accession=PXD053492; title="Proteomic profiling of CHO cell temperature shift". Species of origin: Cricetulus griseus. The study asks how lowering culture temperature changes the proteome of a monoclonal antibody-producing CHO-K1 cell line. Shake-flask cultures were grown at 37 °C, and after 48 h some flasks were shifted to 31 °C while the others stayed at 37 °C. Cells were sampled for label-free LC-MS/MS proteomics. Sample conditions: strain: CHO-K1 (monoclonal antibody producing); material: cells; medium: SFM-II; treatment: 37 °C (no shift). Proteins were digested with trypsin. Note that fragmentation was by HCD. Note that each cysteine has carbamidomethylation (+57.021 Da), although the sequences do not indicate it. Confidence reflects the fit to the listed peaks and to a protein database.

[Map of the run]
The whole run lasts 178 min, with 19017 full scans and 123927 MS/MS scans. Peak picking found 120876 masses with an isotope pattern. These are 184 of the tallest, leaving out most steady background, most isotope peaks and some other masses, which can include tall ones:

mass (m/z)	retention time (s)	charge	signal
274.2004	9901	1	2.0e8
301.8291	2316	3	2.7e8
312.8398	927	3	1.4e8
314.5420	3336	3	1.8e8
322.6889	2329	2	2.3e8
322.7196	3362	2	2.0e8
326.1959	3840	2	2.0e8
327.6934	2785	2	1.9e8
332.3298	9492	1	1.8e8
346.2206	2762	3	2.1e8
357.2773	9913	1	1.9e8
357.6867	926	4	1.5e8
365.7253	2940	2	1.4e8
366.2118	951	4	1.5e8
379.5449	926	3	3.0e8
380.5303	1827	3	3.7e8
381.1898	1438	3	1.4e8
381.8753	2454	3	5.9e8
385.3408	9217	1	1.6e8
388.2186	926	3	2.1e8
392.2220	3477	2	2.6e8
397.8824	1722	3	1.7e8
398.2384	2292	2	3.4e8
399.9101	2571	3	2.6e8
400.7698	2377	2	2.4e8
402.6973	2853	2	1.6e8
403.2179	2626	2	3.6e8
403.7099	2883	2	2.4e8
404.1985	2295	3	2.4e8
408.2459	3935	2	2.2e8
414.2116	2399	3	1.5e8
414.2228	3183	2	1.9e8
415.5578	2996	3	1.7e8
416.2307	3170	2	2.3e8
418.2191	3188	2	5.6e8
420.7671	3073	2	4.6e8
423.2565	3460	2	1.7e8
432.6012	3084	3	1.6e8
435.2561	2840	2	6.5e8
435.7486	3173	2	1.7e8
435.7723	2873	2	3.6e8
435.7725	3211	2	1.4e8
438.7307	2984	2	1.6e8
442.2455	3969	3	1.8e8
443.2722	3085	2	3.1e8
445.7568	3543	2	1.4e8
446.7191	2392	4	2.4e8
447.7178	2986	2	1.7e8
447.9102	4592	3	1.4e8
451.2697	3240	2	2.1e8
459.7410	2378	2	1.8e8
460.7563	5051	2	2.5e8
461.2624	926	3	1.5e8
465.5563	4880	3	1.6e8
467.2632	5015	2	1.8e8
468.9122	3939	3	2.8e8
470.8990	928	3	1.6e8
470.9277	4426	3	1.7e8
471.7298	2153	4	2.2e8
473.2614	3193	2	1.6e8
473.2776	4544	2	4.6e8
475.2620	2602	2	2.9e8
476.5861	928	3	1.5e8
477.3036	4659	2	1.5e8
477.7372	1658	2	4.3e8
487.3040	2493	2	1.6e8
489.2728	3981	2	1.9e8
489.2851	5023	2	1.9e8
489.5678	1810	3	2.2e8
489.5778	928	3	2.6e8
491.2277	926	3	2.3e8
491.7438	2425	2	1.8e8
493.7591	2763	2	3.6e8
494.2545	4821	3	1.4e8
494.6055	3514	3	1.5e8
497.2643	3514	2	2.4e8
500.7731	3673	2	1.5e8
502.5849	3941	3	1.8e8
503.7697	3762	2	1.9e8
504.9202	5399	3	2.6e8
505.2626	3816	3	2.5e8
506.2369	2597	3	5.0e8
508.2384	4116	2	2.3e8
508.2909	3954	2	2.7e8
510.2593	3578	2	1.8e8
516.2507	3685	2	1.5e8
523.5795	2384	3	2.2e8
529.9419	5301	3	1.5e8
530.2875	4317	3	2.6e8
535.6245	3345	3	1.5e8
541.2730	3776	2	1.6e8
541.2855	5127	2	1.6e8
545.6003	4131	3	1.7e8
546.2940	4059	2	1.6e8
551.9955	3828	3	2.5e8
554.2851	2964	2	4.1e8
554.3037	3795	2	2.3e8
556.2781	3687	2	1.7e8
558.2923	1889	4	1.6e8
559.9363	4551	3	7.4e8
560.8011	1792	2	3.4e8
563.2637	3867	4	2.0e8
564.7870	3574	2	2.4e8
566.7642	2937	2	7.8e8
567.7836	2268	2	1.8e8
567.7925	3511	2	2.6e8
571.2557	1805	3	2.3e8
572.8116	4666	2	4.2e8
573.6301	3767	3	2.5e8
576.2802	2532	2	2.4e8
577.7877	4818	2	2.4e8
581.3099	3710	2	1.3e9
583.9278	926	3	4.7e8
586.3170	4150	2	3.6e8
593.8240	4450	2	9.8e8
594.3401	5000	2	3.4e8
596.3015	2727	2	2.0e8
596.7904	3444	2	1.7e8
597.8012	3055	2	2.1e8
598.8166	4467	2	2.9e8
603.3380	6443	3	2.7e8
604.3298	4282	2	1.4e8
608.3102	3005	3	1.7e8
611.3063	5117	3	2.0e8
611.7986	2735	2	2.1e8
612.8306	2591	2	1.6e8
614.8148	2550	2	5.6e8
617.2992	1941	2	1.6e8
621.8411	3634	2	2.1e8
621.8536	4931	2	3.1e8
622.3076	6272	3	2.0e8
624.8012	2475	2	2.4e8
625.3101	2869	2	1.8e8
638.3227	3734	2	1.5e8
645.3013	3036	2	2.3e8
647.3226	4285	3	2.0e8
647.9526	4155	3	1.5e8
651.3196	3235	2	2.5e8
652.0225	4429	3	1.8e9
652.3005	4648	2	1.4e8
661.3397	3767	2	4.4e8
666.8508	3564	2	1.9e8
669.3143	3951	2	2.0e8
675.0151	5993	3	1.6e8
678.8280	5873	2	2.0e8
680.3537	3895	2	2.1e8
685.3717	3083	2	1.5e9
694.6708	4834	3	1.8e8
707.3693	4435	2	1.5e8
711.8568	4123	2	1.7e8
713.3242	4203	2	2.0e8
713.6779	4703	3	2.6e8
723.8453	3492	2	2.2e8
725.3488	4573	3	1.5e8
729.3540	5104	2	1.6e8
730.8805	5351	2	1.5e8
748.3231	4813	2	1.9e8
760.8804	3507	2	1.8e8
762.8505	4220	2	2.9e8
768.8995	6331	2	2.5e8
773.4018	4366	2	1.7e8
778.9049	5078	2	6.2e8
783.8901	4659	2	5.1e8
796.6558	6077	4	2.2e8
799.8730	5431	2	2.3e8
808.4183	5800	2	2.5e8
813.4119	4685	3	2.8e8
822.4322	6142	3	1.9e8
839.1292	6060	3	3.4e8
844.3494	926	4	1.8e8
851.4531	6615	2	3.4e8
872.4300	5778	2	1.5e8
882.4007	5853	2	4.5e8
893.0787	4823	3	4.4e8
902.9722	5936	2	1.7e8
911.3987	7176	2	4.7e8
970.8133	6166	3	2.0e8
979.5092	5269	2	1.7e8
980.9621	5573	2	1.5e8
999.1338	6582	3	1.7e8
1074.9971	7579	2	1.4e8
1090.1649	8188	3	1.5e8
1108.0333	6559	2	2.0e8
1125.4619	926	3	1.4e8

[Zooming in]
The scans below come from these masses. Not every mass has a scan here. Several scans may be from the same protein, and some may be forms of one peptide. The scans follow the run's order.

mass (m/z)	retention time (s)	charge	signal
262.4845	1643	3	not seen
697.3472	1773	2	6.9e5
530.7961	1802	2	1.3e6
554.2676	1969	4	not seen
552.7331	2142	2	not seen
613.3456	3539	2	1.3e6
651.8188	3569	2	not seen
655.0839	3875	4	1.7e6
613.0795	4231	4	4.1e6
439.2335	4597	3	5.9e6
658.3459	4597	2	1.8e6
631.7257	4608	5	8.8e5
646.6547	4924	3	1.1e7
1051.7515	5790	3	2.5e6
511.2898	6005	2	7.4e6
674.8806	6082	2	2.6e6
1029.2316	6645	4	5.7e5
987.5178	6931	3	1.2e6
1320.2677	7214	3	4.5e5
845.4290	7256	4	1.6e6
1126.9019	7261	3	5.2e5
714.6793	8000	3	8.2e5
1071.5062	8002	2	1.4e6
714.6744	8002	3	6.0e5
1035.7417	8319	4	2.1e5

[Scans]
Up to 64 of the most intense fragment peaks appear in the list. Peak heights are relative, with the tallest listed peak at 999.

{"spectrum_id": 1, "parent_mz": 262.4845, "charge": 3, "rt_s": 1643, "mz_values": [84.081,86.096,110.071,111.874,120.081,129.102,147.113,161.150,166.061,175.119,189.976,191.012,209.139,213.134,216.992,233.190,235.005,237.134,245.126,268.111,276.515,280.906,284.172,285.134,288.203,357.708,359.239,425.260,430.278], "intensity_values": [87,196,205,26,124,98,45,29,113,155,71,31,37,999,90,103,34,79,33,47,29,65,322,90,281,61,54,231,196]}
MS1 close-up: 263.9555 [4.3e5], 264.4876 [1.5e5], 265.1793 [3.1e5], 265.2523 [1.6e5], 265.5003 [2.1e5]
Assignments: 86.096 [immonium L/I], 110.071 [immonium H], 120.081 [immonium F], 175.119 [y1], 284.172 [y5 2+], 285.134 [internal FH], 288.203 [y2], 357.708 [y6 2+], 359.239 [y3], 430.278 [y4]
Leading candidate: AFHAALR
Estimated confidence: confident
Source protein: Actin-related protein 2/3 complex subunit 5 (A0A8C2M903)

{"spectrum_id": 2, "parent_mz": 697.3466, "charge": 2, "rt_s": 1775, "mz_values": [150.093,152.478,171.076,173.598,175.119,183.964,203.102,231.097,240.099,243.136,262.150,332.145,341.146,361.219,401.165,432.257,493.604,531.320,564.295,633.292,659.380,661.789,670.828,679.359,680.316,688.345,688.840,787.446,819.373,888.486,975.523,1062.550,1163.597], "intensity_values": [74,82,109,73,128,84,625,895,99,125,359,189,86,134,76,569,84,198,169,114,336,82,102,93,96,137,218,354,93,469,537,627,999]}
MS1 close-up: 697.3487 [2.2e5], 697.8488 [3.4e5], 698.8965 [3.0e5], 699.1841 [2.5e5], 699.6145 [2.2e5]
Assignments: 175.119 [y1], 203.102 [a2], 231.097 [b2], 262.150 [y2], 332.145 [b3], 361.219 [y3], 401.165 [b4-H2O], 432.257 [y4], 531.320 [y5], 659.380 [y6], 688.345 [precursor-H2O 2+], 688.840 [precursor-NH3 2+], 787.446 [y7], 888.486 [y8], 975.523 [y9], 1062.550 [y10], 1163.597 [y11]
Leading candidate: TETSSTQQVAVSR
Estimated confidence: confident
Source protein: Bromodomain-containing protein 2 (H671_1g3222, A0A061INS9)

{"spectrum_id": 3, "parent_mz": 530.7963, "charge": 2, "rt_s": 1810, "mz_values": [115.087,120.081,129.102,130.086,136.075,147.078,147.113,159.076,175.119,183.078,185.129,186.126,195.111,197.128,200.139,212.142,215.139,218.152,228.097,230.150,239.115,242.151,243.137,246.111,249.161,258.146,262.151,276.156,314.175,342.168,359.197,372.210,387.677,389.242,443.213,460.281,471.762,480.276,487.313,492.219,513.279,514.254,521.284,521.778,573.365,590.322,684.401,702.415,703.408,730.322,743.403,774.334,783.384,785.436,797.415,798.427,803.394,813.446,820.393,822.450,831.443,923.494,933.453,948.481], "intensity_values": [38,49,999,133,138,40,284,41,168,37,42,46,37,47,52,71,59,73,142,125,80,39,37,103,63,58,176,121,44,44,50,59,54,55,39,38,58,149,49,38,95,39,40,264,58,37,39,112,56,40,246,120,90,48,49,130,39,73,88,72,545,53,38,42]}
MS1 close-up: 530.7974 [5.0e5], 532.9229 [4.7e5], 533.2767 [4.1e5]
Assignments: 129.102 [y1-H2O], 130.086 [y1-NH3], 147.113 [y1], 212.142 [b2-H2O], 230.150 [b2], 258.146 [y2-H2O], 276.156 [y2], 314.175 [internal ELA], 342.168 [b3-NH3], 359.197 [b3], 372.210 [y3-NH3], 389.242 [y3], 443.213 [internal EELA], 460.281 [y4], 471.762 [y8-NH3 2+], 480.276 [y8 2+], 573.365 [y5], 684.401 [y6-H2O], 702.415 [y6], 785.436 [b7], 813.446 [y7-H2O], 831.443 [y7]
Leading candidate: TKEELALEK
Estimated confidence: confident
Source protein: Bromodomain-containing protein 2 (H671_1g3222, A0A061INS9)

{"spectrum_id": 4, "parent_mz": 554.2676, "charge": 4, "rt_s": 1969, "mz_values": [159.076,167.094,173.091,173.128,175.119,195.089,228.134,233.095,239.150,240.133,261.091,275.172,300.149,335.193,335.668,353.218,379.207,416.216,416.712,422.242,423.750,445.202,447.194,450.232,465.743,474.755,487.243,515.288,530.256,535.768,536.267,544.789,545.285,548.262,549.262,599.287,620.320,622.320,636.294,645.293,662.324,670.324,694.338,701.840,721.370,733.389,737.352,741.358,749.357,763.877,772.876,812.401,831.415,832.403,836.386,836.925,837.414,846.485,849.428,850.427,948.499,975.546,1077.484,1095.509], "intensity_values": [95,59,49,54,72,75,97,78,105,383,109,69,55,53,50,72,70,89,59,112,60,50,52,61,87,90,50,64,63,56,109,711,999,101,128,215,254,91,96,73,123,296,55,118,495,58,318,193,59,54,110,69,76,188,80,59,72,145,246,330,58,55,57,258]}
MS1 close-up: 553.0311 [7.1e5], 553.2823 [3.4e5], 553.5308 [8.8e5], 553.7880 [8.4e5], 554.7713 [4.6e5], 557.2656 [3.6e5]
Assignments: 239.150 [b3-H2O], 240.133 [b3-NH3], 300.149 [b9 2+], 335.668 [b10 2+], 379.207 [internal ALGH], 548.262 [y12 2+], 549.262 [y6], 599.287 [b9], 636.294 [y7], 645.293 [y14 2+], 670.324 [b10], 701.840 [y15 2+], 737.352 [y8], 741.358 [b11], 763.877 [y17-H2O 2+], 772.876 [y17 2+], 812.401 [b12], 1077.484 [y12-H2O], 1095.509 [y12]
Leading candidate: KAGGGGGGGAAALGHPGFGTSGGSSNK
Estimated confidence: probable
Source protein: Bromodomain-containing protein 2 (H671_1g3222, A0A061INS9)
Probable second peptide in the scan: GTVQTGLDTSK (2+, m/z 553.79): 159.076 [b2], 335.193 [y3], 721.370 [y7], 849.428 [y8], 948.499 [y9]

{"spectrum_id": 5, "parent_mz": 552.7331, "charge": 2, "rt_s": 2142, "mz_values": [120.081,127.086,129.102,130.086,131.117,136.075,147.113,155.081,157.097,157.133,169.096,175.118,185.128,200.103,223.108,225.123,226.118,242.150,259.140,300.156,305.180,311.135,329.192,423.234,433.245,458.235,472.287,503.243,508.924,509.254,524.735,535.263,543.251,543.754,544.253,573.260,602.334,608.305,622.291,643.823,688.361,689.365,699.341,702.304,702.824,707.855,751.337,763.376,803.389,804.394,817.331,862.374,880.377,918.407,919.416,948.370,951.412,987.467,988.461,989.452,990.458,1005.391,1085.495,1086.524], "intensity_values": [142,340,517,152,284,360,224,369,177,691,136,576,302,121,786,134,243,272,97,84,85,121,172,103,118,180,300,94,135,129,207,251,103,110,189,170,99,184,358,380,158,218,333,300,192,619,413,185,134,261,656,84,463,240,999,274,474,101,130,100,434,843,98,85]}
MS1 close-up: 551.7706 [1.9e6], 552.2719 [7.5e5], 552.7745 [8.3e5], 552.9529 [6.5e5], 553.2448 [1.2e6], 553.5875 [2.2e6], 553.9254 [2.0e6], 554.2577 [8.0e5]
Assignments: 129.102 [a2], 157.097 [b2], 175.118 [y1], 329.192 [y3], 458.235 [y4], 573.260 [y5], 702.304 [y6], 817.331 [y7], 948.370 [y8], 1005.391 [y9]
Leading candidate: VGMDEDEGPR
Estimated confidence: confident
Source protein: Bromodomain-containing protein 2 (H671_1g3222, A0A061INS9)
Probable second peptide in the scan: LADDSEPTVR (2+, m/z 551.77): 185.128 [b2], 300.156 [b3], 472.287 [y4], 688.361 [y6], 803.389 [y7], 989.452 [y9]

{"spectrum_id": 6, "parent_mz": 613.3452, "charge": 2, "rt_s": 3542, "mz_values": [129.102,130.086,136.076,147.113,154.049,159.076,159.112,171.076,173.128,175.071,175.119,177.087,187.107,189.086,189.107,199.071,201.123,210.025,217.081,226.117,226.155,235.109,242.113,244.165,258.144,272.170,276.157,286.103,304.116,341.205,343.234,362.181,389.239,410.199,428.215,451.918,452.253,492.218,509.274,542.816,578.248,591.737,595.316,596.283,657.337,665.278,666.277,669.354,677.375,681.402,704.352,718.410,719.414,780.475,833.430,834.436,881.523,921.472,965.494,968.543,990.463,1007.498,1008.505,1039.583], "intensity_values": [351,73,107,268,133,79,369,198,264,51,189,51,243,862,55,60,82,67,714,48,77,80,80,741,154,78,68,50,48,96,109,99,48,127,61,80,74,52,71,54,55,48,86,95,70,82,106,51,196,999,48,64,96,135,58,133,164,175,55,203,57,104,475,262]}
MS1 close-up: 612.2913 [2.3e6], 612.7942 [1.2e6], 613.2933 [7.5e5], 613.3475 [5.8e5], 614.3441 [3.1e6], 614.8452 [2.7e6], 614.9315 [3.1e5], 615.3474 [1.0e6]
Assignments: 159.112 [a2], 175.119 [y1], 187.107 [b2], 258.144 [b3], 272.170 [y2], 341.205 [y6 2+], 428.215 [b5-H2O], 681.402 [y6], 780.475 [y7], 881.523 [y8], 968.543 [y9], 1039.583 [y10]
Leading candidate: SVASTVPQALPR
Estimated confidence: confident
Source protein: Partitioning defective 3 homolog (Pard3, A0A9J7JBL4)

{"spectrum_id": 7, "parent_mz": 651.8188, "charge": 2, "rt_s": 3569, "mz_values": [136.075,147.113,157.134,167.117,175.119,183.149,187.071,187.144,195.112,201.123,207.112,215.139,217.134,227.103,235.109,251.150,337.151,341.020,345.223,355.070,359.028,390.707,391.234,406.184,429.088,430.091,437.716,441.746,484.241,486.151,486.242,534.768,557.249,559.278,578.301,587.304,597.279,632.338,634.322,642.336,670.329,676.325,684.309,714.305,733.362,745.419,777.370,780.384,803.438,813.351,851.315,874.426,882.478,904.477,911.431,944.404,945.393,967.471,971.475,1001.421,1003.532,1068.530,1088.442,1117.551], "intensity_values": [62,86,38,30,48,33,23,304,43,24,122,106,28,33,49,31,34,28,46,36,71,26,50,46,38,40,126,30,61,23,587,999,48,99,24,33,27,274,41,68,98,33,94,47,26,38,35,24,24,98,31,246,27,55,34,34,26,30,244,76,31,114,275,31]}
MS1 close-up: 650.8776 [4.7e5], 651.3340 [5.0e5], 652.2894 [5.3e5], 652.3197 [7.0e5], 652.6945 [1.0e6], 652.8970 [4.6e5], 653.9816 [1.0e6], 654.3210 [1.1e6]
Assignments: 167.117 [internal PP-CO], 175.119 [y1], 195.112 [internal PP], 207.112 [a2], 235.109 [b2], 345.223 [y3], 437.716 [y8 2+], 486.242 [y9 2+], 534.768 [y10 2+], 676.325 [y6], 777.370 [y7], 874.426 [y8], 971.475 [y9], 1068.530 [y10]
Leading candidate: SFPPPTSEDGLR
Estimated confidence: confident
Source protein: Methylosome subunit pICln (Clns1a, G3I5E0)
Probable second peptide in the scan: TLSGMESYCVR (2+, m/z 651.79): 215.139 [b2], 597.279 [y4], 684.309 [y5], 813.351 [y6], 1001.421 [y8], 1088.442 [y9]

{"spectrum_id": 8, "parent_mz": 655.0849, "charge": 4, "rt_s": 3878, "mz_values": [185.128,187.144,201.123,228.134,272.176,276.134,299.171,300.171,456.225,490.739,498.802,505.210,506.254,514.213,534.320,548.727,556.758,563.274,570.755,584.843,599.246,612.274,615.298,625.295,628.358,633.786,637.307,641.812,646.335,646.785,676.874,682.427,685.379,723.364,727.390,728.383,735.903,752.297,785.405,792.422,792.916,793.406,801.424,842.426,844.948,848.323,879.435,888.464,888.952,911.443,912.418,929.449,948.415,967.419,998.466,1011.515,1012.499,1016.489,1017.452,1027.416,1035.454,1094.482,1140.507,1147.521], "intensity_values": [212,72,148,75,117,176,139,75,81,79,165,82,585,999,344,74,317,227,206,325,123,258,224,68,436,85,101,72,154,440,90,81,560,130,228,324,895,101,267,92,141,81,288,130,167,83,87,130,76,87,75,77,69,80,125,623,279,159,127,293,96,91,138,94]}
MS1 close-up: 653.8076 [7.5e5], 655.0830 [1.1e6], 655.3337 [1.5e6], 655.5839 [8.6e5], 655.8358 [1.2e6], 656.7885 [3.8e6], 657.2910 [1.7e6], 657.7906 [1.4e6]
Assignments: 201.123 [internal VT], 228.134 [internal IN], 456.225 [b8-H2O 2+], 498.802 [y9 2+], 534.320 [y10 2+], 584.843 [y11 2+], 615.298 [b5], 628.358 [y12 2+], 676.874 [y13-NH3 2+], 682.427 [y6], 685.379 [y13 2+], 727.390 [y14-NH3 2+], 728.383 [b6], 735.903 [y14 2+], 792.422 [y15-H2O 2+], 792.916 [y15-NH3 2+], 801.424 [y15 2+], 842.426 [b7], 844.948 [y16 2+], 888.464 [y17 2+], 911.443 [b8-H2O], 929.449 [b8], 998.466 [b9-H2O], 1016.489 [b9], 1147.521 [b10]
Leading candidate: KLEEDINSSMTNSTAASRPPVTLR
Estimated confidence: confident
Source protein: Poly(rC)-binding protein 1 (Pcbp1, G3HXL1)

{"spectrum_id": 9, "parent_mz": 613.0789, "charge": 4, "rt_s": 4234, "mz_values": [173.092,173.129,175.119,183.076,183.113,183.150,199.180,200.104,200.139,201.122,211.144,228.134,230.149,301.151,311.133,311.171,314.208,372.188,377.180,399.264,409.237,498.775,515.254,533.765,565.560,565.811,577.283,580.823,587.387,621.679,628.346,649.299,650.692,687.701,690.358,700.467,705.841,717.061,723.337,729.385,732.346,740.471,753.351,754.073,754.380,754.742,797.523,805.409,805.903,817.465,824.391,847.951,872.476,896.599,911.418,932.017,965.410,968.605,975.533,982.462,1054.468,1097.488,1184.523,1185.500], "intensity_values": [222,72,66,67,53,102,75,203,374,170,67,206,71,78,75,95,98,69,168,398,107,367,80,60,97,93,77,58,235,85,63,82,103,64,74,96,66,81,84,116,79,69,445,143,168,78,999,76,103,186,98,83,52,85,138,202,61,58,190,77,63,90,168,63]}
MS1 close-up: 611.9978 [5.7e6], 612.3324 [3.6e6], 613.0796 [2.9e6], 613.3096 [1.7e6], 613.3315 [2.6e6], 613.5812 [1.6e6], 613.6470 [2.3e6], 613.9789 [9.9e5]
Assignments: 173.092 [b2], 175.119 [y1], 301.151 [b3], 314.208 [internal ISL], 372.188 [b4], 399.264 [y7 2+], 587.387 [y5], 621.679 [y17 3+], 650.692 [y18 3+], 700.467 [y6], 717.061 [y20 3+], 797.523 [y7], 896.599 [y8], 932.017 [y17 2+], 975.533 [y18 2+]
Leading candidate: TAQAQSPADHSTETKVPISLVLR
Estimated confidence: probable
Source protein: Serine/threonine-protein kinase OSR1 (Oxsr1, A0A8C2QJ34)
Probable second peptide in the scan: NLTVILSDASAPGEGEHK (3+, m/z 613.31): 228.134 [b2], 753.351 [y7], 824.391 [y8], 911.418 [y9], 982.462 [y10], 1097.488 [y11]

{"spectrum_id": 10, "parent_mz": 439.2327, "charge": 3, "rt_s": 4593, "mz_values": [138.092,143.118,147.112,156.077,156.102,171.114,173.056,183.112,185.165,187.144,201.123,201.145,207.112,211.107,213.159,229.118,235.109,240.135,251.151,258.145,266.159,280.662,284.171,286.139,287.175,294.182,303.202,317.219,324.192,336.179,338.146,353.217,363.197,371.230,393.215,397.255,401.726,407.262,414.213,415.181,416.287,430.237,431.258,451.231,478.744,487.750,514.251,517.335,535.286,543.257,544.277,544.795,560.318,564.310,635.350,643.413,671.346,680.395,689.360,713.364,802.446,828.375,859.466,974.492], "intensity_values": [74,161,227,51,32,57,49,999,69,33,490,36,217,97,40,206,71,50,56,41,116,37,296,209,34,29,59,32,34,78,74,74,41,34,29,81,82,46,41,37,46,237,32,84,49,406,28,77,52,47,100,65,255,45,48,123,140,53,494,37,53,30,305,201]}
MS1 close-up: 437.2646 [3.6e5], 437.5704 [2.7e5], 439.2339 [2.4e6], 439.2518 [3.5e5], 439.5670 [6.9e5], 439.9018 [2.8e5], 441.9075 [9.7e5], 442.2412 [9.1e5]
Assignments: 143.118 [internal GL-CO], 147.112 [y1], 171.114 [internal GL], 173.056 [internal DG], 185.165 [internal VL-CO], 201.123 [a2], 211.107 [b2-H2O], 213.159 [internal VL], 229.118 [b2], 251.151 [internal LH], 266.159 [y2-H2O], 280.662 [y4 2+], 284.171 [y2], 286.139 [internal LDG], 324.192 [b3-H2O], 336.179 [y5-H2O 2+], 363.197 [y9 3+], 393.215 [y6-NH3 2+], 397.255 [y3], 401.726 [y6 2+], 414.213 [internal YLH], 415.181 [internal DGLE], 430.237 [y7 2+], 478.744 [y8-H2O 2+], 487.750 [y8 2+], 514.251 [b5], 535.286 [y9-H2O 2+], 543.257 [internal EYLH], 560.318 [y4], 671.346 [y5-H2O], 689.360 [y5], 802.446 [y6], 859.466 [y7], 974.492 [y8]
Leading candidate: EVLDGLEYLHK
Estimated confidence: confident
Source protein: Serine/threonine-protein kinase OSR1 (Oxsr1, A0A8C2QJ34)

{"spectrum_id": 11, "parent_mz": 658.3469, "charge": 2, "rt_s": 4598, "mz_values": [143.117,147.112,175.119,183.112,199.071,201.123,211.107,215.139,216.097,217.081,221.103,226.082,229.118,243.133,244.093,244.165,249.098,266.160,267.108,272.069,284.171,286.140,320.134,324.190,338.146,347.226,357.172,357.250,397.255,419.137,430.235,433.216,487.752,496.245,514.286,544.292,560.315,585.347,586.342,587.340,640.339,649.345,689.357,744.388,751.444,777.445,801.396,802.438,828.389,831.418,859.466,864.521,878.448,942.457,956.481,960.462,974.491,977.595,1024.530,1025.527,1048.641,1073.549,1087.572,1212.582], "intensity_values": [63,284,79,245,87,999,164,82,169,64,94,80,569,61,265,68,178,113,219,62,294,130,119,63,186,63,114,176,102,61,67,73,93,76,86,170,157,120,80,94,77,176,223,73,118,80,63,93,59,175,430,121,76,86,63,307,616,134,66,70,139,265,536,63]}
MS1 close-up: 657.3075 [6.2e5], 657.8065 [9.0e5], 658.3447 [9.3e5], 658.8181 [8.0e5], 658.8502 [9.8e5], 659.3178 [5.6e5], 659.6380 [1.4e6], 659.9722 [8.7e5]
The same neutral mass as scan 10, in a different charge state and at about the same time. Shared peaks include that scan's y3, y4, y5, y6, y7, y7 2+, y8 and y8 2+.
Assignments: 147.112 [y1], 201.123 [a2], 211.107 [b2-H2O], 215.139 [internal LE-CO], 229.118 [b2], 243.133 [internal LE], 266.160 [y2-H2O], 284.171 [y2], 286.140 [internal LDG], 324.190 [b3-H2O], 397.255 [y3], 430.235 [y7 2+], 487.752 [y8 2+], 544.292 [y9 2+], 560.315 [y4], 649.345 [precursor-H2O 2+], 689.357 [y5], 802.438 [y6], 859.466 [y7], 956.481 [y8-H2O], 974.491 [y8], 1087.572 [y9]
Leading candidate: EVLDGLEYLHK
Estimated confidence: confident
Source protein: Serine/threonine-protein kinase OSR1 (Oxsr1, A0A8C2QJ34)

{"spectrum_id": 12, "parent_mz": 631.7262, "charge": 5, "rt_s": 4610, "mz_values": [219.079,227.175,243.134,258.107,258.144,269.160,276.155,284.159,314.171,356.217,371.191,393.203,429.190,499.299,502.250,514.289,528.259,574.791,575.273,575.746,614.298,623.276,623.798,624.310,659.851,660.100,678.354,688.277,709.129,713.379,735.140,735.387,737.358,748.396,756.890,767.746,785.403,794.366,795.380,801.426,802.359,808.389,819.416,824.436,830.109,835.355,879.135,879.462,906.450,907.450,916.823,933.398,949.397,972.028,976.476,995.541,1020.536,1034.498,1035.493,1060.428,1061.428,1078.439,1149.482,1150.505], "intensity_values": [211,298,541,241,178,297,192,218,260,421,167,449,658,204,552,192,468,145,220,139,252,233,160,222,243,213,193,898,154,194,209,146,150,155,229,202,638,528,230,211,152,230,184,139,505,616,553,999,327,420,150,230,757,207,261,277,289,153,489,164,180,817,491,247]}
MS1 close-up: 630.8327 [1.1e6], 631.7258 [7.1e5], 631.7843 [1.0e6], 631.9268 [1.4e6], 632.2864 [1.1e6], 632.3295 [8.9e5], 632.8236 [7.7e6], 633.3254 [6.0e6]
Assignments: 219.079 [b2], 258.144 [y2-H2O], 276.155 [y2], 284.159 [internal PSV], 393.203 [y7 2+], 502.250 [y4], 748.396 [y21 3+], 785.403 [y7], 830.109 [y24 3+], 879.135 [y25 3+], 916.823 [y26 3+], 972.028 [y18 2+], 995.541 [y9], 1020.536 [y19-H2O 2+]
Leading candidate: MSSTIFSTGGKDPLSANHSLKPLPSVPEEK
Estimated confidence: probable
Source protein: non-specific serine/threonine protein kinase (Pak2, G3GSK4)

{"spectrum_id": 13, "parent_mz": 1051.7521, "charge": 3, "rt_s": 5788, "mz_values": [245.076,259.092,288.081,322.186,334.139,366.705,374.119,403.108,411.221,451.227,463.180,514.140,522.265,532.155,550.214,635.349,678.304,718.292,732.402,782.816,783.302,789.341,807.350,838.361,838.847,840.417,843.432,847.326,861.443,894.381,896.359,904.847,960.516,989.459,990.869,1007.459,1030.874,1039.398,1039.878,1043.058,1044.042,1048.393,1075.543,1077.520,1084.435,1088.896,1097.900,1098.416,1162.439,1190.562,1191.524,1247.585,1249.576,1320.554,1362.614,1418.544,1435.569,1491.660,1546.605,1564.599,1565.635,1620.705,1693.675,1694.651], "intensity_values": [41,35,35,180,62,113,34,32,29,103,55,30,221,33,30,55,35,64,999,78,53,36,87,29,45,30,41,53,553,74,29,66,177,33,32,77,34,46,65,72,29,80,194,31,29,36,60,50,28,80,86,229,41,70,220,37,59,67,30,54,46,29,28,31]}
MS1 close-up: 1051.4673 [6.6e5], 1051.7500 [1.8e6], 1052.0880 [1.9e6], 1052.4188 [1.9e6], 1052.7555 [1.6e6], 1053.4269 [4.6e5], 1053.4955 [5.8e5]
Assignments: 245.076 [internal DE], 259.092 [internal EE], 288.081 [internal DGD], 322.186 [y2], 334.139 [b3], 366.705 [y6 2+], 374.119 [internal EDE], 403.108 [internal DGDD], 411.221 [internal EPIA], 451.227 [y3], 463.180 [b4], 522.265 [y4], 550.214 [b5], 635.349 [y5], 678.304 [b6], 718.292 [b13-H3PO4 2+], 732.402 [y6], 782.816 [b14-H3PO4 2+], 789.341 [b7-H2O], 807.350 [b7], 843.432 [y7-H2O], 847.326 [b15-H3PO4 2+], 861.443 [y7], 894.381 [b8], 904.847 [b16-H3PO4 2+], 960.516 [y8], 989.459 [b9-H2O], 990.869 [b18-H3PO4 2+], 1007.459 [b9], 1039.878 [b18 2+], 1048.393 [b19-H3PO4 2+], 1075.543 [y9], 1162.439 [b21-H3PO4 2+], 1190.562 [y10], 1191.524 [b11-H3PO4], 1247.585 [y11], 1320.554 [b12-H3PO4], 1362.614 [y12], 1418.544 [b12], 1435.569 [b13-H3PO4], 1491.660 [y13], 1620.705 [y14], 1693.675 [b15-H3PO4]
Leading candidate: FGEESKESLS(+79.97)DEDEEDGDDVEPIAEFR
Estimated confidence: probable
Source protein: Methylosome subunit pICln (Clns1a, G3I5E0)

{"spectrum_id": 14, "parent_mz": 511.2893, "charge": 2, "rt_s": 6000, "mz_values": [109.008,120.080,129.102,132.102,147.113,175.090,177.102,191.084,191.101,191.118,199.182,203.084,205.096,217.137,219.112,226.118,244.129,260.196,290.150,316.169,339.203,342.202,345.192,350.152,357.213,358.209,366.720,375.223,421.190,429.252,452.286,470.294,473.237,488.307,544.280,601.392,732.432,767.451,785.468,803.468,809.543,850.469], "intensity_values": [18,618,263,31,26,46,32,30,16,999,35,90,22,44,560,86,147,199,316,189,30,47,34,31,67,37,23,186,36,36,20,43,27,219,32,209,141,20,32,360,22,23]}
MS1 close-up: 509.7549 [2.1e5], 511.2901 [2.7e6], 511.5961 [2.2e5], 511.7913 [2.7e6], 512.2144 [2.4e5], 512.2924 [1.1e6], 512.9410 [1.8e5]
Assignments: 120.080 [immonium F], 132.102 [y1], 175.090 [internal AM-CO], 191.118 [a2], 203.084 [internal AM], 219.112 [b2], 244.129 [internal DK], 260.196 [y2], 290.150 [b3], 316.169 [internal AMI], 342.202 [internal IID], 350.152 [internal FAM], 357.213 [y3-H2O], 358.209 [y6-NH3 2+], 366.720 [y6 2+], 375.223 [y3], 421.190 [b4], 429.252 [internal AMII], 470.294 [y4-H2O], 488.307 [y4], 601.392 [y5], 732.432 [y6], 803.468 [y7]
Leading candidate: AFAMIIDKL
Estimated confidence: confident
Source protein: Poly(rC)-binding protein 1 (Pcbp1, G3HXL1)

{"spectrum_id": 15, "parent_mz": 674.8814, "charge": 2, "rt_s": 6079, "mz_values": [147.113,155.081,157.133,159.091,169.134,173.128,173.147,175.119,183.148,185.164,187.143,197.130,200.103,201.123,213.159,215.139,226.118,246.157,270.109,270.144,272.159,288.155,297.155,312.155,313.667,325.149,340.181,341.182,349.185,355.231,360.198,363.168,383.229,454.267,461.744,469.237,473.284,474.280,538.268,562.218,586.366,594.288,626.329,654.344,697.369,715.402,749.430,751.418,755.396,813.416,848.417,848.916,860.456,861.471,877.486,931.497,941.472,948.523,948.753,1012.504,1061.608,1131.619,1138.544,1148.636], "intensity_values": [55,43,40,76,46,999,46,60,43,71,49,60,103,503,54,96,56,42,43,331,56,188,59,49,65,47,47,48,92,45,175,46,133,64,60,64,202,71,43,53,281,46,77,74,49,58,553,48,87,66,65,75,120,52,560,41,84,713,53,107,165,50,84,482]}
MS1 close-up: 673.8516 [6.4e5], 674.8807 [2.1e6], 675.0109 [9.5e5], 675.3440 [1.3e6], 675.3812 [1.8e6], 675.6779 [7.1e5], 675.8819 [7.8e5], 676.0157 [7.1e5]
Assignments: 173.128 [a2], 175.119 [y1], 200.103 [internal AQ], 201.123 [b2], 246.157 [y2], 270.144 [b3-H2O], 272.159 [internal SLA], 288.155 [b3], 360.198 [y3], 363.168 [internal AQY], 383.229 [b4-H2O], 454.267 [b5-H2O], 473.284 [y4], 586.366 [y5], 749.430 [y6], 860.456 [y7-NH3], 877.486 [y7], 931.497 [y8-NH3], 948.523 [y8], 1061.608 [y9], 1131.619 [y10-NH3], 1148.636 [y10]
Leading candidate: SISLAQYLINAR
Estimated confidence: confident
Source protein: Poly(rC)-binding protein 1 (Pcbp1, G3HXL1)

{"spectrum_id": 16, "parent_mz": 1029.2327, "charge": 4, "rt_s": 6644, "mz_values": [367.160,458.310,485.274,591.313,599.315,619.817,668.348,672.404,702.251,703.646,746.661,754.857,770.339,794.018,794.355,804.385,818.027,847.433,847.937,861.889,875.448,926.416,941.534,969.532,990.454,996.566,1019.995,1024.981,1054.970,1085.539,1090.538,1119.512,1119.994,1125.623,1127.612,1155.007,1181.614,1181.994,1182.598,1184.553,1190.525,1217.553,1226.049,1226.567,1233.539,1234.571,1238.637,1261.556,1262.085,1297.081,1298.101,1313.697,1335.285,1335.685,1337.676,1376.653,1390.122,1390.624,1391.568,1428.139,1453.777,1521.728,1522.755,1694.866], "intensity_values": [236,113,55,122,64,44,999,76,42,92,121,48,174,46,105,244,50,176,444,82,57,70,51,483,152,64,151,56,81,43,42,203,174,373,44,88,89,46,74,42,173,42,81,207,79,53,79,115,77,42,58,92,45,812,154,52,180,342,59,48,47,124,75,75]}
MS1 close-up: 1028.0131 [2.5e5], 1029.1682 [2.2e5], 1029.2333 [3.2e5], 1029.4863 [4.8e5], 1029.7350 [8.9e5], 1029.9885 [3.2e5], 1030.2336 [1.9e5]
Assignments: 367.160 [internal PGPD], 458.310 [y4], 485.274 [y9 2+], 591.313 [y11 2+], 599.315 [b5], 619.817 [y12 2+], 668.348 [y13 2+], 672.404 [y6], 703.646 [b17 3+], 746.661 [b18 3+], 754.857 [b12 2+], 770.339 [b19 3+], 794.018 [b20 3+], 794.355 [b20 3+ iso1], 804.385 [b13 2+], 861.889 [b14 2+], 926.416 [b15 2+], 969.532 [y9], 990.454 [b8], 1024.981 [precursor-NH3 4+], 1054.970 [b17 2+], 1119.512 [b9], 1155.007 [b19 2+], 1181.614 [y11], 1190.525 [b20 2+], 1217.553 [b21-NH3 2+], 1226.049 [b21 2+], 1233.539 [b10], 1238.637 [y12], 1261.556 [b22 2+], 1297.081 [b23 2+], 1335.685 [y13], 1390.122 [b25 2+], 1390.624 [b25 2+ iso1], 1521.728 [y15]
Leading candidate: RVDIDEFDENKFVDEQEEAAAAAGEPGPDPAEVDGLLR
Estimated confidence: confident
Source protein: Actin-related protein 2/3 complex subunit 5 (A0A8C2M903)

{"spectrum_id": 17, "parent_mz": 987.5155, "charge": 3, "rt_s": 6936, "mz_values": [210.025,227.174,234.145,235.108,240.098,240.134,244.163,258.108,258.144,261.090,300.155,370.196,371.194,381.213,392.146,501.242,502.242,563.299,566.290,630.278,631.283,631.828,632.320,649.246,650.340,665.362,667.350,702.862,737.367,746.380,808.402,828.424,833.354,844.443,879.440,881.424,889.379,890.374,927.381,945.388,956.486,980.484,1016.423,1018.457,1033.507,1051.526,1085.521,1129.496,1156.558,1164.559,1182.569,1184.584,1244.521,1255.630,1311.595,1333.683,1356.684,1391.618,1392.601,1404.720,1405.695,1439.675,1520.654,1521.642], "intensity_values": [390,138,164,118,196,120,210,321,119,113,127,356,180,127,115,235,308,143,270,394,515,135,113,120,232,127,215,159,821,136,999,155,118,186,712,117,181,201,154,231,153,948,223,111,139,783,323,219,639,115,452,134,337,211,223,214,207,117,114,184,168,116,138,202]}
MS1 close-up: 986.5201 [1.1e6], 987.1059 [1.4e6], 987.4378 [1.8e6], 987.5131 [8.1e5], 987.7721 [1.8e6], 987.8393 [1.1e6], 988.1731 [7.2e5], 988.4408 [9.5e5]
Assignments: 227.174 [b2], 234.145 [y2], 258.108 [internal DAA], 300.155 [internal VAE], 381.213 [y3], 566.290 [y5], 631.828 [b13 2+], 665.362 [y6], 667.350 [b14 2+], 702.862 [b15 2+], 737.367 [b16-H2O 2+], 746.380 [b16 2+], 828.424 [y7], 844.443 [b18-H2O 2+], 956.486 [y8], 1085.521 [y9], 1156.558 [y10], 1255.630 [y11], 1333.683 [b14], 1356.684 [y12], 1404.720 [b15]
Leading candidate: ILASALAQHNGDAAASLTVAEQYVNAFSK
Estimated confidence: probable
Source protein: Stomatin-like protein 2, mitochondrial (Stoml2, A0A9J7FG60)

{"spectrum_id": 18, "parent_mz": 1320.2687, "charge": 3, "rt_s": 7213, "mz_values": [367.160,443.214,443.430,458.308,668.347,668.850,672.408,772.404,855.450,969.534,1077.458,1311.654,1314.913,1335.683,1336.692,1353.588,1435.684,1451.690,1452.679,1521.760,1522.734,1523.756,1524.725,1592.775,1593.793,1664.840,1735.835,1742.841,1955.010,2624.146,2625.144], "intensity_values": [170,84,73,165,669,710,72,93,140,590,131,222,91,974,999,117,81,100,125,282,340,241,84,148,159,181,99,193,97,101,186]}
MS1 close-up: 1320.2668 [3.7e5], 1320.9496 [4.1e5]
Relative to scan 16, the neutral mass is about 155.12 Da lighter. Recurring here: that scan's y4, y6, y9, y13, y13 2+ and y15. Shifted by that mass, divided by the ion's charge: that scan's b19 2+ to 1077.458 (b18 2+ here).
Assignments: 367.160 [internal PGPD], 443.214 [b4], 458.308 [y4], 668.347 [y13 2+], 668.850 [y13 2+ iso1], 672.408 [y6], 855.450 [y8-NH3], 969.534 [y9], 1077.458 [b18 2+], 1335.683 [y13], 1336.692 [y13 iso1], 1353.588 [b11], 1452.679 [b12], 1521.760 [y15], 1592.775 [y16], 2624.146 [b24], 2625.144 [b24 iso1]
Leading candidate: VDIDEFDEN(+0.98)KFVDEQEEAAAAAGEPGPDPAEVDGLLR
Estimated confidence: likely
Source protein: Actin-related protein 2/3 complex subunit 5 (A0A8C2M903), if the peptide is right

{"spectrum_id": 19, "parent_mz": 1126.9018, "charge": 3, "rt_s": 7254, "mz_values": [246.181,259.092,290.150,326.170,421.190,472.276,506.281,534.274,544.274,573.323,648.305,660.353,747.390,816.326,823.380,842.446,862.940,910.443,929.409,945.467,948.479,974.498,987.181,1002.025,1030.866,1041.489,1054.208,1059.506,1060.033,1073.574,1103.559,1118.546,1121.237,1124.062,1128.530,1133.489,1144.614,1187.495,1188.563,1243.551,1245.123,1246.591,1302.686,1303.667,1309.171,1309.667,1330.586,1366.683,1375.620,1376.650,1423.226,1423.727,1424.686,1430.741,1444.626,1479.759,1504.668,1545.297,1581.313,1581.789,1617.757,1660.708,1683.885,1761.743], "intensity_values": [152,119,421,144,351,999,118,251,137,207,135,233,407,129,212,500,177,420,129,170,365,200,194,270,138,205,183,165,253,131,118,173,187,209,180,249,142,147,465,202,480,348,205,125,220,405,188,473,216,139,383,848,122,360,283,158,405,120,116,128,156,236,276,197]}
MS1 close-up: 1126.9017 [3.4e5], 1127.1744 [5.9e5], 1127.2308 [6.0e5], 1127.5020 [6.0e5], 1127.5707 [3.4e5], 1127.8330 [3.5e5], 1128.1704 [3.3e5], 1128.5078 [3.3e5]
Compared with scan 14, this peptide measures about 2357.12 Da heavier. Shared peaks include scan 14's b3 and b4. Moved by the same mass, divided by the ion's charge: that scan's y6 2+ to 1545.297 (y28 2+ here).
Assignments: 290.150 [b3], 421.190 [b4], 506.281 [a5], 534.274 [b5], 945.467 [y18 2+], 1002.025 [y19 2+], 1054.208 [y29 3+], 1121.237 [precursor-NH3 3+], 1124.062 [y21 2+], 1188.563 [y22 2+], 1245.123 [y23 2+], 1309.171 [y24 2+], 1309.667 [y24 2+ iso1], 1366.683 [y25 2+], 1376.650 [b12], 1423.226 [y26 2+], 1423.727 [y26 2+ iso1], 1479.759 [y27 2+], 1545.297 [y28 2+]
Leading candidate: AFAMIIDKLEEDINSSMTNSTAASRPPVTLR
Estimated confidence: probable
Source protein: Poly(rC)-binding protein 1 (Pcbp1, G3HXL1)
Probable second peptide in the scan: IGFPETTEEELEEITSENSDSMYSSTPEVK (3+, m/z 1126.83): 246.181 [y2], 472.276 [y4], 544.274 [b5], 573.323 [y5], 660.353 [y6], 747.390 [y7], 1041.489 [y9], 1128.530 [y10], 1243.551 [y11], 1246.591 [b11], 1330.586 [y12], 1375.620 [b12], 1444.626 [y13], 1504.668 [b13], 1617.757 [b14], 1660.708 [y15], 1761.743 [y16]

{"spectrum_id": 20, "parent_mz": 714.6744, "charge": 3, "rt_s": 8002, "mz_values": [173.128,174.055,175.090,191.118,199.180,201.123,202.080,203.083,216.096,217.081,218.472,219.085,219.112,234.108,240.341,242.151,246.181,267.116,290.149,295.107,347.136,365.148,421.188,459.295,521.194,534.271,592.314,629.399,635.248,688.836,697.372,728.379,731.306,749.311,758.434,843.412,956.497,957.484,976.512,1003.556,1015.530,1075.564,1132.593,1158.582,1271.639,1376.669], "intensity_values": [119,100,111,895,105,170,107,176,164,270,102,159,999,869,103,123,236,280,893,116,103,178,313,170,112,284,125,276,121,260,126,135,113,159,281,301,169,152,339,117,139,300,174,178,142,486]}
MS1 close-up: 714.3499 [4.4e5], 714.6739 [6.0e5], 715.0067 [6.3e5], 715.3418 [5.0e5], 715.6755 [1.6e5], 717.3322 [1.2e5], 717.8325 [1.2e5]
Compared with scan 14, the neutral mass is about 1120.44 Da heavier. Recurring here: that scan's b2, b3 and b4.
Assignments: 175.090 [internal AM-CO], 191.118 [a2], 202.080 [internal NS], 203.083 [internal AM], 216.096 [y2-H2O], 217.081 [y2-NH3], 219.112 [b2], 234.108 [y2], 290.149 [b3], 347.136 [y3-H2O], 365.148 [y3], 421.188 [b4], 521.194 [y5-H2O], 534.271 [b5], 635.248 [y6-H2O], 688.836 [b12 2+], 749.311 [y7-NH3], 1003.556 [b9], 1132.593 [b10], 1376.669 [b12]
Leading candidate: AFAMIIDKLEEDINSSMTN
Estimated confidence: confident
Source protein: Poly(rC)-binding protein 1 (Pcbp1, G3HXL1)

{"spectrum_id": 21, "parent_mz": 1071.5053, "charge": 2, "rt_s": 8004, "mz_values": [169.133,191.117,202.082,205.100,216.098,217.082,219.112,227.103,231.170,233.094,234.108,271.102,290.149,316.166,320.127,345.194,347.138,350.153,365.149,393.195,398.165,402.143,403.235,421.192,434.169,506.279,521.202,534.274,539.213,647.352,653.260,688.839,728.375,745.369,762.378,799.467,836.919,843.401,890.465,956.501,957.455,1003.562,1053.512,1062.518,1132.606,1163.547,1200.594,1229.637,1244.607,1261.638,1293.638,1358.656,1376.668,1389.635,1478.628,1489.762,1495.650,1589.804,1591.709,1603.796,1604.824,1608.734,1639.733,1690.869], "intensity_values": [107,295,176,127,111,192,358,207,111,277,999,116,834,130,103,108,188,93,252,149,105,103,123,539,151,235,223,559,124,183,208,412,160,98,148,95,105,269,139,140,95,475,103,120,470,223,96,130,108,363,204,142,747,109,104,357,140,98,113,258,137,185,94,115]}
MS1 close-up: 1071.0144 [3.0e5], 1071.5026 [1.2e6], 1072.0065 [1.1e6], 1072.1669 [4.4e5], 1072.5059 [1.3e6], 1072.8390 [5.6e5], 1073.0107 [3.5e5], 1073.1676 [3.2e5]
The same neutral mass as scan 20, at another charge and at about the same time. The peaks in common include that scan's b4, b5, b9, b10, b12, b12 2+, y2 and y3.
Assignments: 191.117 [a2], 202.082 [internal NS], 205.100 [internal MT-CO], 216.098 [y2-H2O], 217.082 [y2-NH3], 219.112 [b2], 233.094 [internal MT], 234.108 [y2], 290.149 [b3], 316.166 [internal AMI], 320.127 [internal SMT], 347.138 [y3-H2O], 350.153 [internal FAM], 365.149 [y3], 393.195 [a4], 421.192 [b4], 434.169 [y4-H2O], 506.279 [a5], 521.202 [y5-H2O], 534.274 [b5], 539.213 [y5], 647.352 [b6], 653.260 [y6], 688.839 [b12 2+], 745.369 [b13 2+], 762.378 [b7], 836.919 [b15-H2O 2+], 890.465 [b8], 1003.562 [b9], 1062.518 [precursor-H2O 2+], 1132.606 [b10], 1244.607 [b11-NH3], 1261.638 [b11], 1358.656 [b12-H2O], 1376.668 [b12], 1478.628 [y13-NH3], 1489.762 [b13], 1495.650 [y13], 1591.709 [y14-NH3], 1603.796 [b14], 1608.734 [y14]
Leading candidate: AFAMIIDKLEEDINSSMTN
Estimated confidence: confident
Source protein: Poly(rC)-binding protein 1 (Pcbp1, G3HXL1)

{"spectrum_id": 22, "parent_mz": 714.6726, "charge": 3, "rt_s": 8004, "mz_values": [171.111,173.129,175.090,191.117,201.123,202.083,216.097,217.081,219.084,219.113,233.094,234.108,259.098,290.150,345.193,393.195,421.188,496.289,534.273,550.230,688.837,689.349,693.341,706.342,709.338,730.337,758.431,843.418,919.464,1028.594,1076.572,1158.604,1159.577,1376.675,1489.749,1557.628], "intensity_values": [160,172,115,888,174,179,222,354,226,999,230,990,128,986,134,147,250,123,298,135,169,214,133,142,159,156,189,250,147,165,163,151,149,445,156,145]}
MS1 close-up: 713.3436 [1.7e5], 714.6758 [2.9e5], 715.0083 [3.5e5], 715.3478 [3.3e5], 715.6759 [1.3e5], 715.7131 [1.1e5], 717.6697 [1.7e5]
Same neutral mass as scan 21, at another charge and at about the same time. Recurring here: that scan's b2, b3, b4, b5, b12, b12 2+, b13 and y2.
Assignments: 191.117 [a2], 202.083 [internal NS], 216.097 [y2-H2O], 217.081 [y2-NH3], 219.113 [b2], 233.094 [internal MT], 234.108 [y2], 290.150 [b3], 393.195 [a4], 421.188 [b4], 534.273 [b5], 688.837 [b12 2+], 1376.675 [b12], 1489.749 [b13]
Leading candidate: AFAMIIDKLEEDINSSMTN
Estimated confidence: probable
Source protein: Poly(rC)-binding protein 1 (Pcbp1, G3HXL1)

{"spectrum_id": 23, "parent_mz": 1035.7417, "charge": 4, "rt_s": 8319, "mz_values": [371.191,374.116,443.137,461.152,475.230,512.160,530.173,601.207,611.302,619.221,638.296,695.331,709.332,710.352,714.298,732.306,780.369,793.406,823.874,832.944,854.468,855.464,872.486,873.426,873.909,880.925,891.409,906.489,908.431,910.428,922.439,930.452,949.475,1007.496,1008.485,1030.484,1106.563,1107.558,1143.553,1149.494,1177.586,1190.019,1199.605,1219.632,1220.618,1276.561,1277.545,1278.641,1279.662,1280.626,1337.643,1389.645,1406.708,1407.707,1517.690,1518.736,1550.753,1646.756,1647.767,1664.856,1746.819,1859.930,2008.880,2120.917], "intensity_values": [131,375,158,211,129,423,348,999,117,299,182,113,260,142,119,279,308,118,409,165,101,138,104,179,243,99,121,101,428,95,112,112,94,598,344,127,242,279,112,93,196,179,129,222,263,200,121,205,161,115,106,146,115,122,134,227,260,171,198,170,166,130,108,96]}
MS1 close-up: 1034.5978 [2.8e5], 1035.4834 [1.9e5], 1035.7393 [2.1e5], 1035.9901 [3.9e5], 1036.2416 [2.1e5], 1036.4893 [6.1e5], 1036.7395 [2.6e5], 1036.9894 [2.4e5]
Assignments: 371.191 [internal ELQ], 374.116 [b3], 443.137 [b4-H2O], 461.152 [b4], 475.230 [y4], 530.173 [b5-H2O], 601.207 [b6-H2O], 619.221 [b6], 638.296 [y5], 709.332 [y6], 714.298 [b7-H2O], 732.306 [b7], 780.369 [y7], 891.409 [y8-NH3], 908.431 [y8], 1007.496 [y9], 1106.563 [y10], 1107.558 [y10 iso1], 1177.586 [y11], 1278.641 [y12], 1337.643 [y37 3+], 1406.708 [y14], 1407.707 [y14 iso1], 1517.690 [b28 2+], 1550.753 [y16], 1647.767 [y30-NH3 2+], 2120.917 [b18]
Leading candidate: (+42.01)-SEDSSALPWSINRDDYELQEVIGSGATAVVQAAYCAPK
Estimated confidence: probable
Source protein: Serine/threonine-protein kinase OSR1 (Oxsr1, A0A8C2QJ34)

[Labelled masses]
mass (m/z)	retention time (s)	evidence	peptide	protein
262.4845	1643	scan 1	AFHAALR	Actin-related protein 2/3 complex subunit 5 (A0A8C2M903)
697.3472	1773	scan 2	TETSSTQQVAVSR	Bromodomain-containing protein 2 (A0A061INS9)
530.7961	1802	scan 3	TKEELALEK	Bromodomain-containing protein 2 (A0A061INS9)
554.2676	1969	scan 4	KAGGGGGGGAAALGHPGFGTSGGSSNK	Bromodomain-containing protein 2 (A0A061INS9)
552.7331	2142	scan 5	VGMDEDEGPR	Bromodomain-containing protein 2 (A0A061INS9)
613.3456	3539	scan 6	SVASTVPQALPR	Pard3
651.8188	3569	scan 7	SFPPPTSEDGLR	Clns1a
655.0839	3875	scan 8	KLEEDINSSMTNSTAASRPPVTLR	Pcbp1
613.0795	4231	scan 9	TAQAQSPADHSTETKVPISLVLR	Oxsr1
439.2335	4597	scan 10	EVLDGLEYLHK	Oxsr1
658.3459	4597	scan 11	EVLDGLEYLHK	Oxsr1
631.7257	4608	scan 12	MSSTIFSTGGKDPLSANHSLKPLPSVPEEK	Pak2
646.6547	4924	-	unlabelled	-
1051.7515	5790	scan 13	FGEESKESLS(+79.97)DEDEEDGDDVEPIAEFR	Clns1a
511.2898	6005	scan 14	AFAMIIDKL	Pcbp1
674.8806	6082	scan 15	SISLAQYLINAR	Pcbp1
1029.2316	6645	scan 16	RVDIDEFDENKFVDEQEEAAAAAGEPGPDPAEVDGLLR	Actin-related protein 2/3 complex subunit 5 (A0A8C2M903)
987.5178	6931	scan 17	ILASALAQHNGDAAASLTVAEQYVNAFSK	Stoml2
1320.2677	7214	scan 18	VDIDEFDEN(+0.98)KFVDEQEEAAAAAGEPGPDPAEVDGLLR (uncertain)	Actin-related protein 2/3 complex subunit 5 (A0A8C2M903), if the peptide is right
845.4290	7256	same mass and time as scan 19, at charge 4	AFAMIIDKLEEDINSSMTNSTAASRPPVTLR	Pcbp1
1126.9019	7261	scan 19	AFAMIIDKLEEDINSSMTNSTAASRPPVTLR	Pcbp1
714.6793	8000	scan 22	AFAMIIDKLEEDINSSMTN	Pcbp1
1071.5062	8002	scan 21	AFAMIIDKLEEDINSSMTN	Pcbp1
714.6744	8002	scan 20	AFAMIIDKLEEDINSSMTN	Pcbp1
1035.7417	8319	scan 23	(+42.01)-SEDSSALPWSINRDDYELQEVIGSGATAVVQAAYCAPK	Oxsr1

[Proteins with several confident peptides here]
- Scans 1 and 16: 2 peptides of Actin-related protein 2/3 complex subunit 5 (A0A8C2M903). These scans cover residues 12-49 and 61-67 of its 158 residues. Scan 18 may belong here too.
- Scans 2, 3, 4 and 5: 4 peptides of Bromodomain-containing protein 2 (H671_1g3222, A0A061INS9). These scans cover residues 568-577, 589-615, 725-733 and 762-774 of its 802 residues.
- Scans 7 and 13: 2 peptides of Methylosome subunit pICln (Clns1a, G3I5E0). These scans cover residues 6-17 and 86-112 of its 236 residues.
- Scans 8, 14, 15, 19, 20, 21 and 22: 5 peptides of Poly(rC)-binding protein 1 (Pcbp1, G3HXL1). These scans cover residues 71-101 and 335-346 of its 356 residues.
- Scans 9, 10, 11 and 23: 3 peptides of Serine/threonine-protein kinase OSR1 (Oxsr1, A0A8C2QJ34). These scans cover residues 2-39, 129-139 and 417-439 of its 527 residues.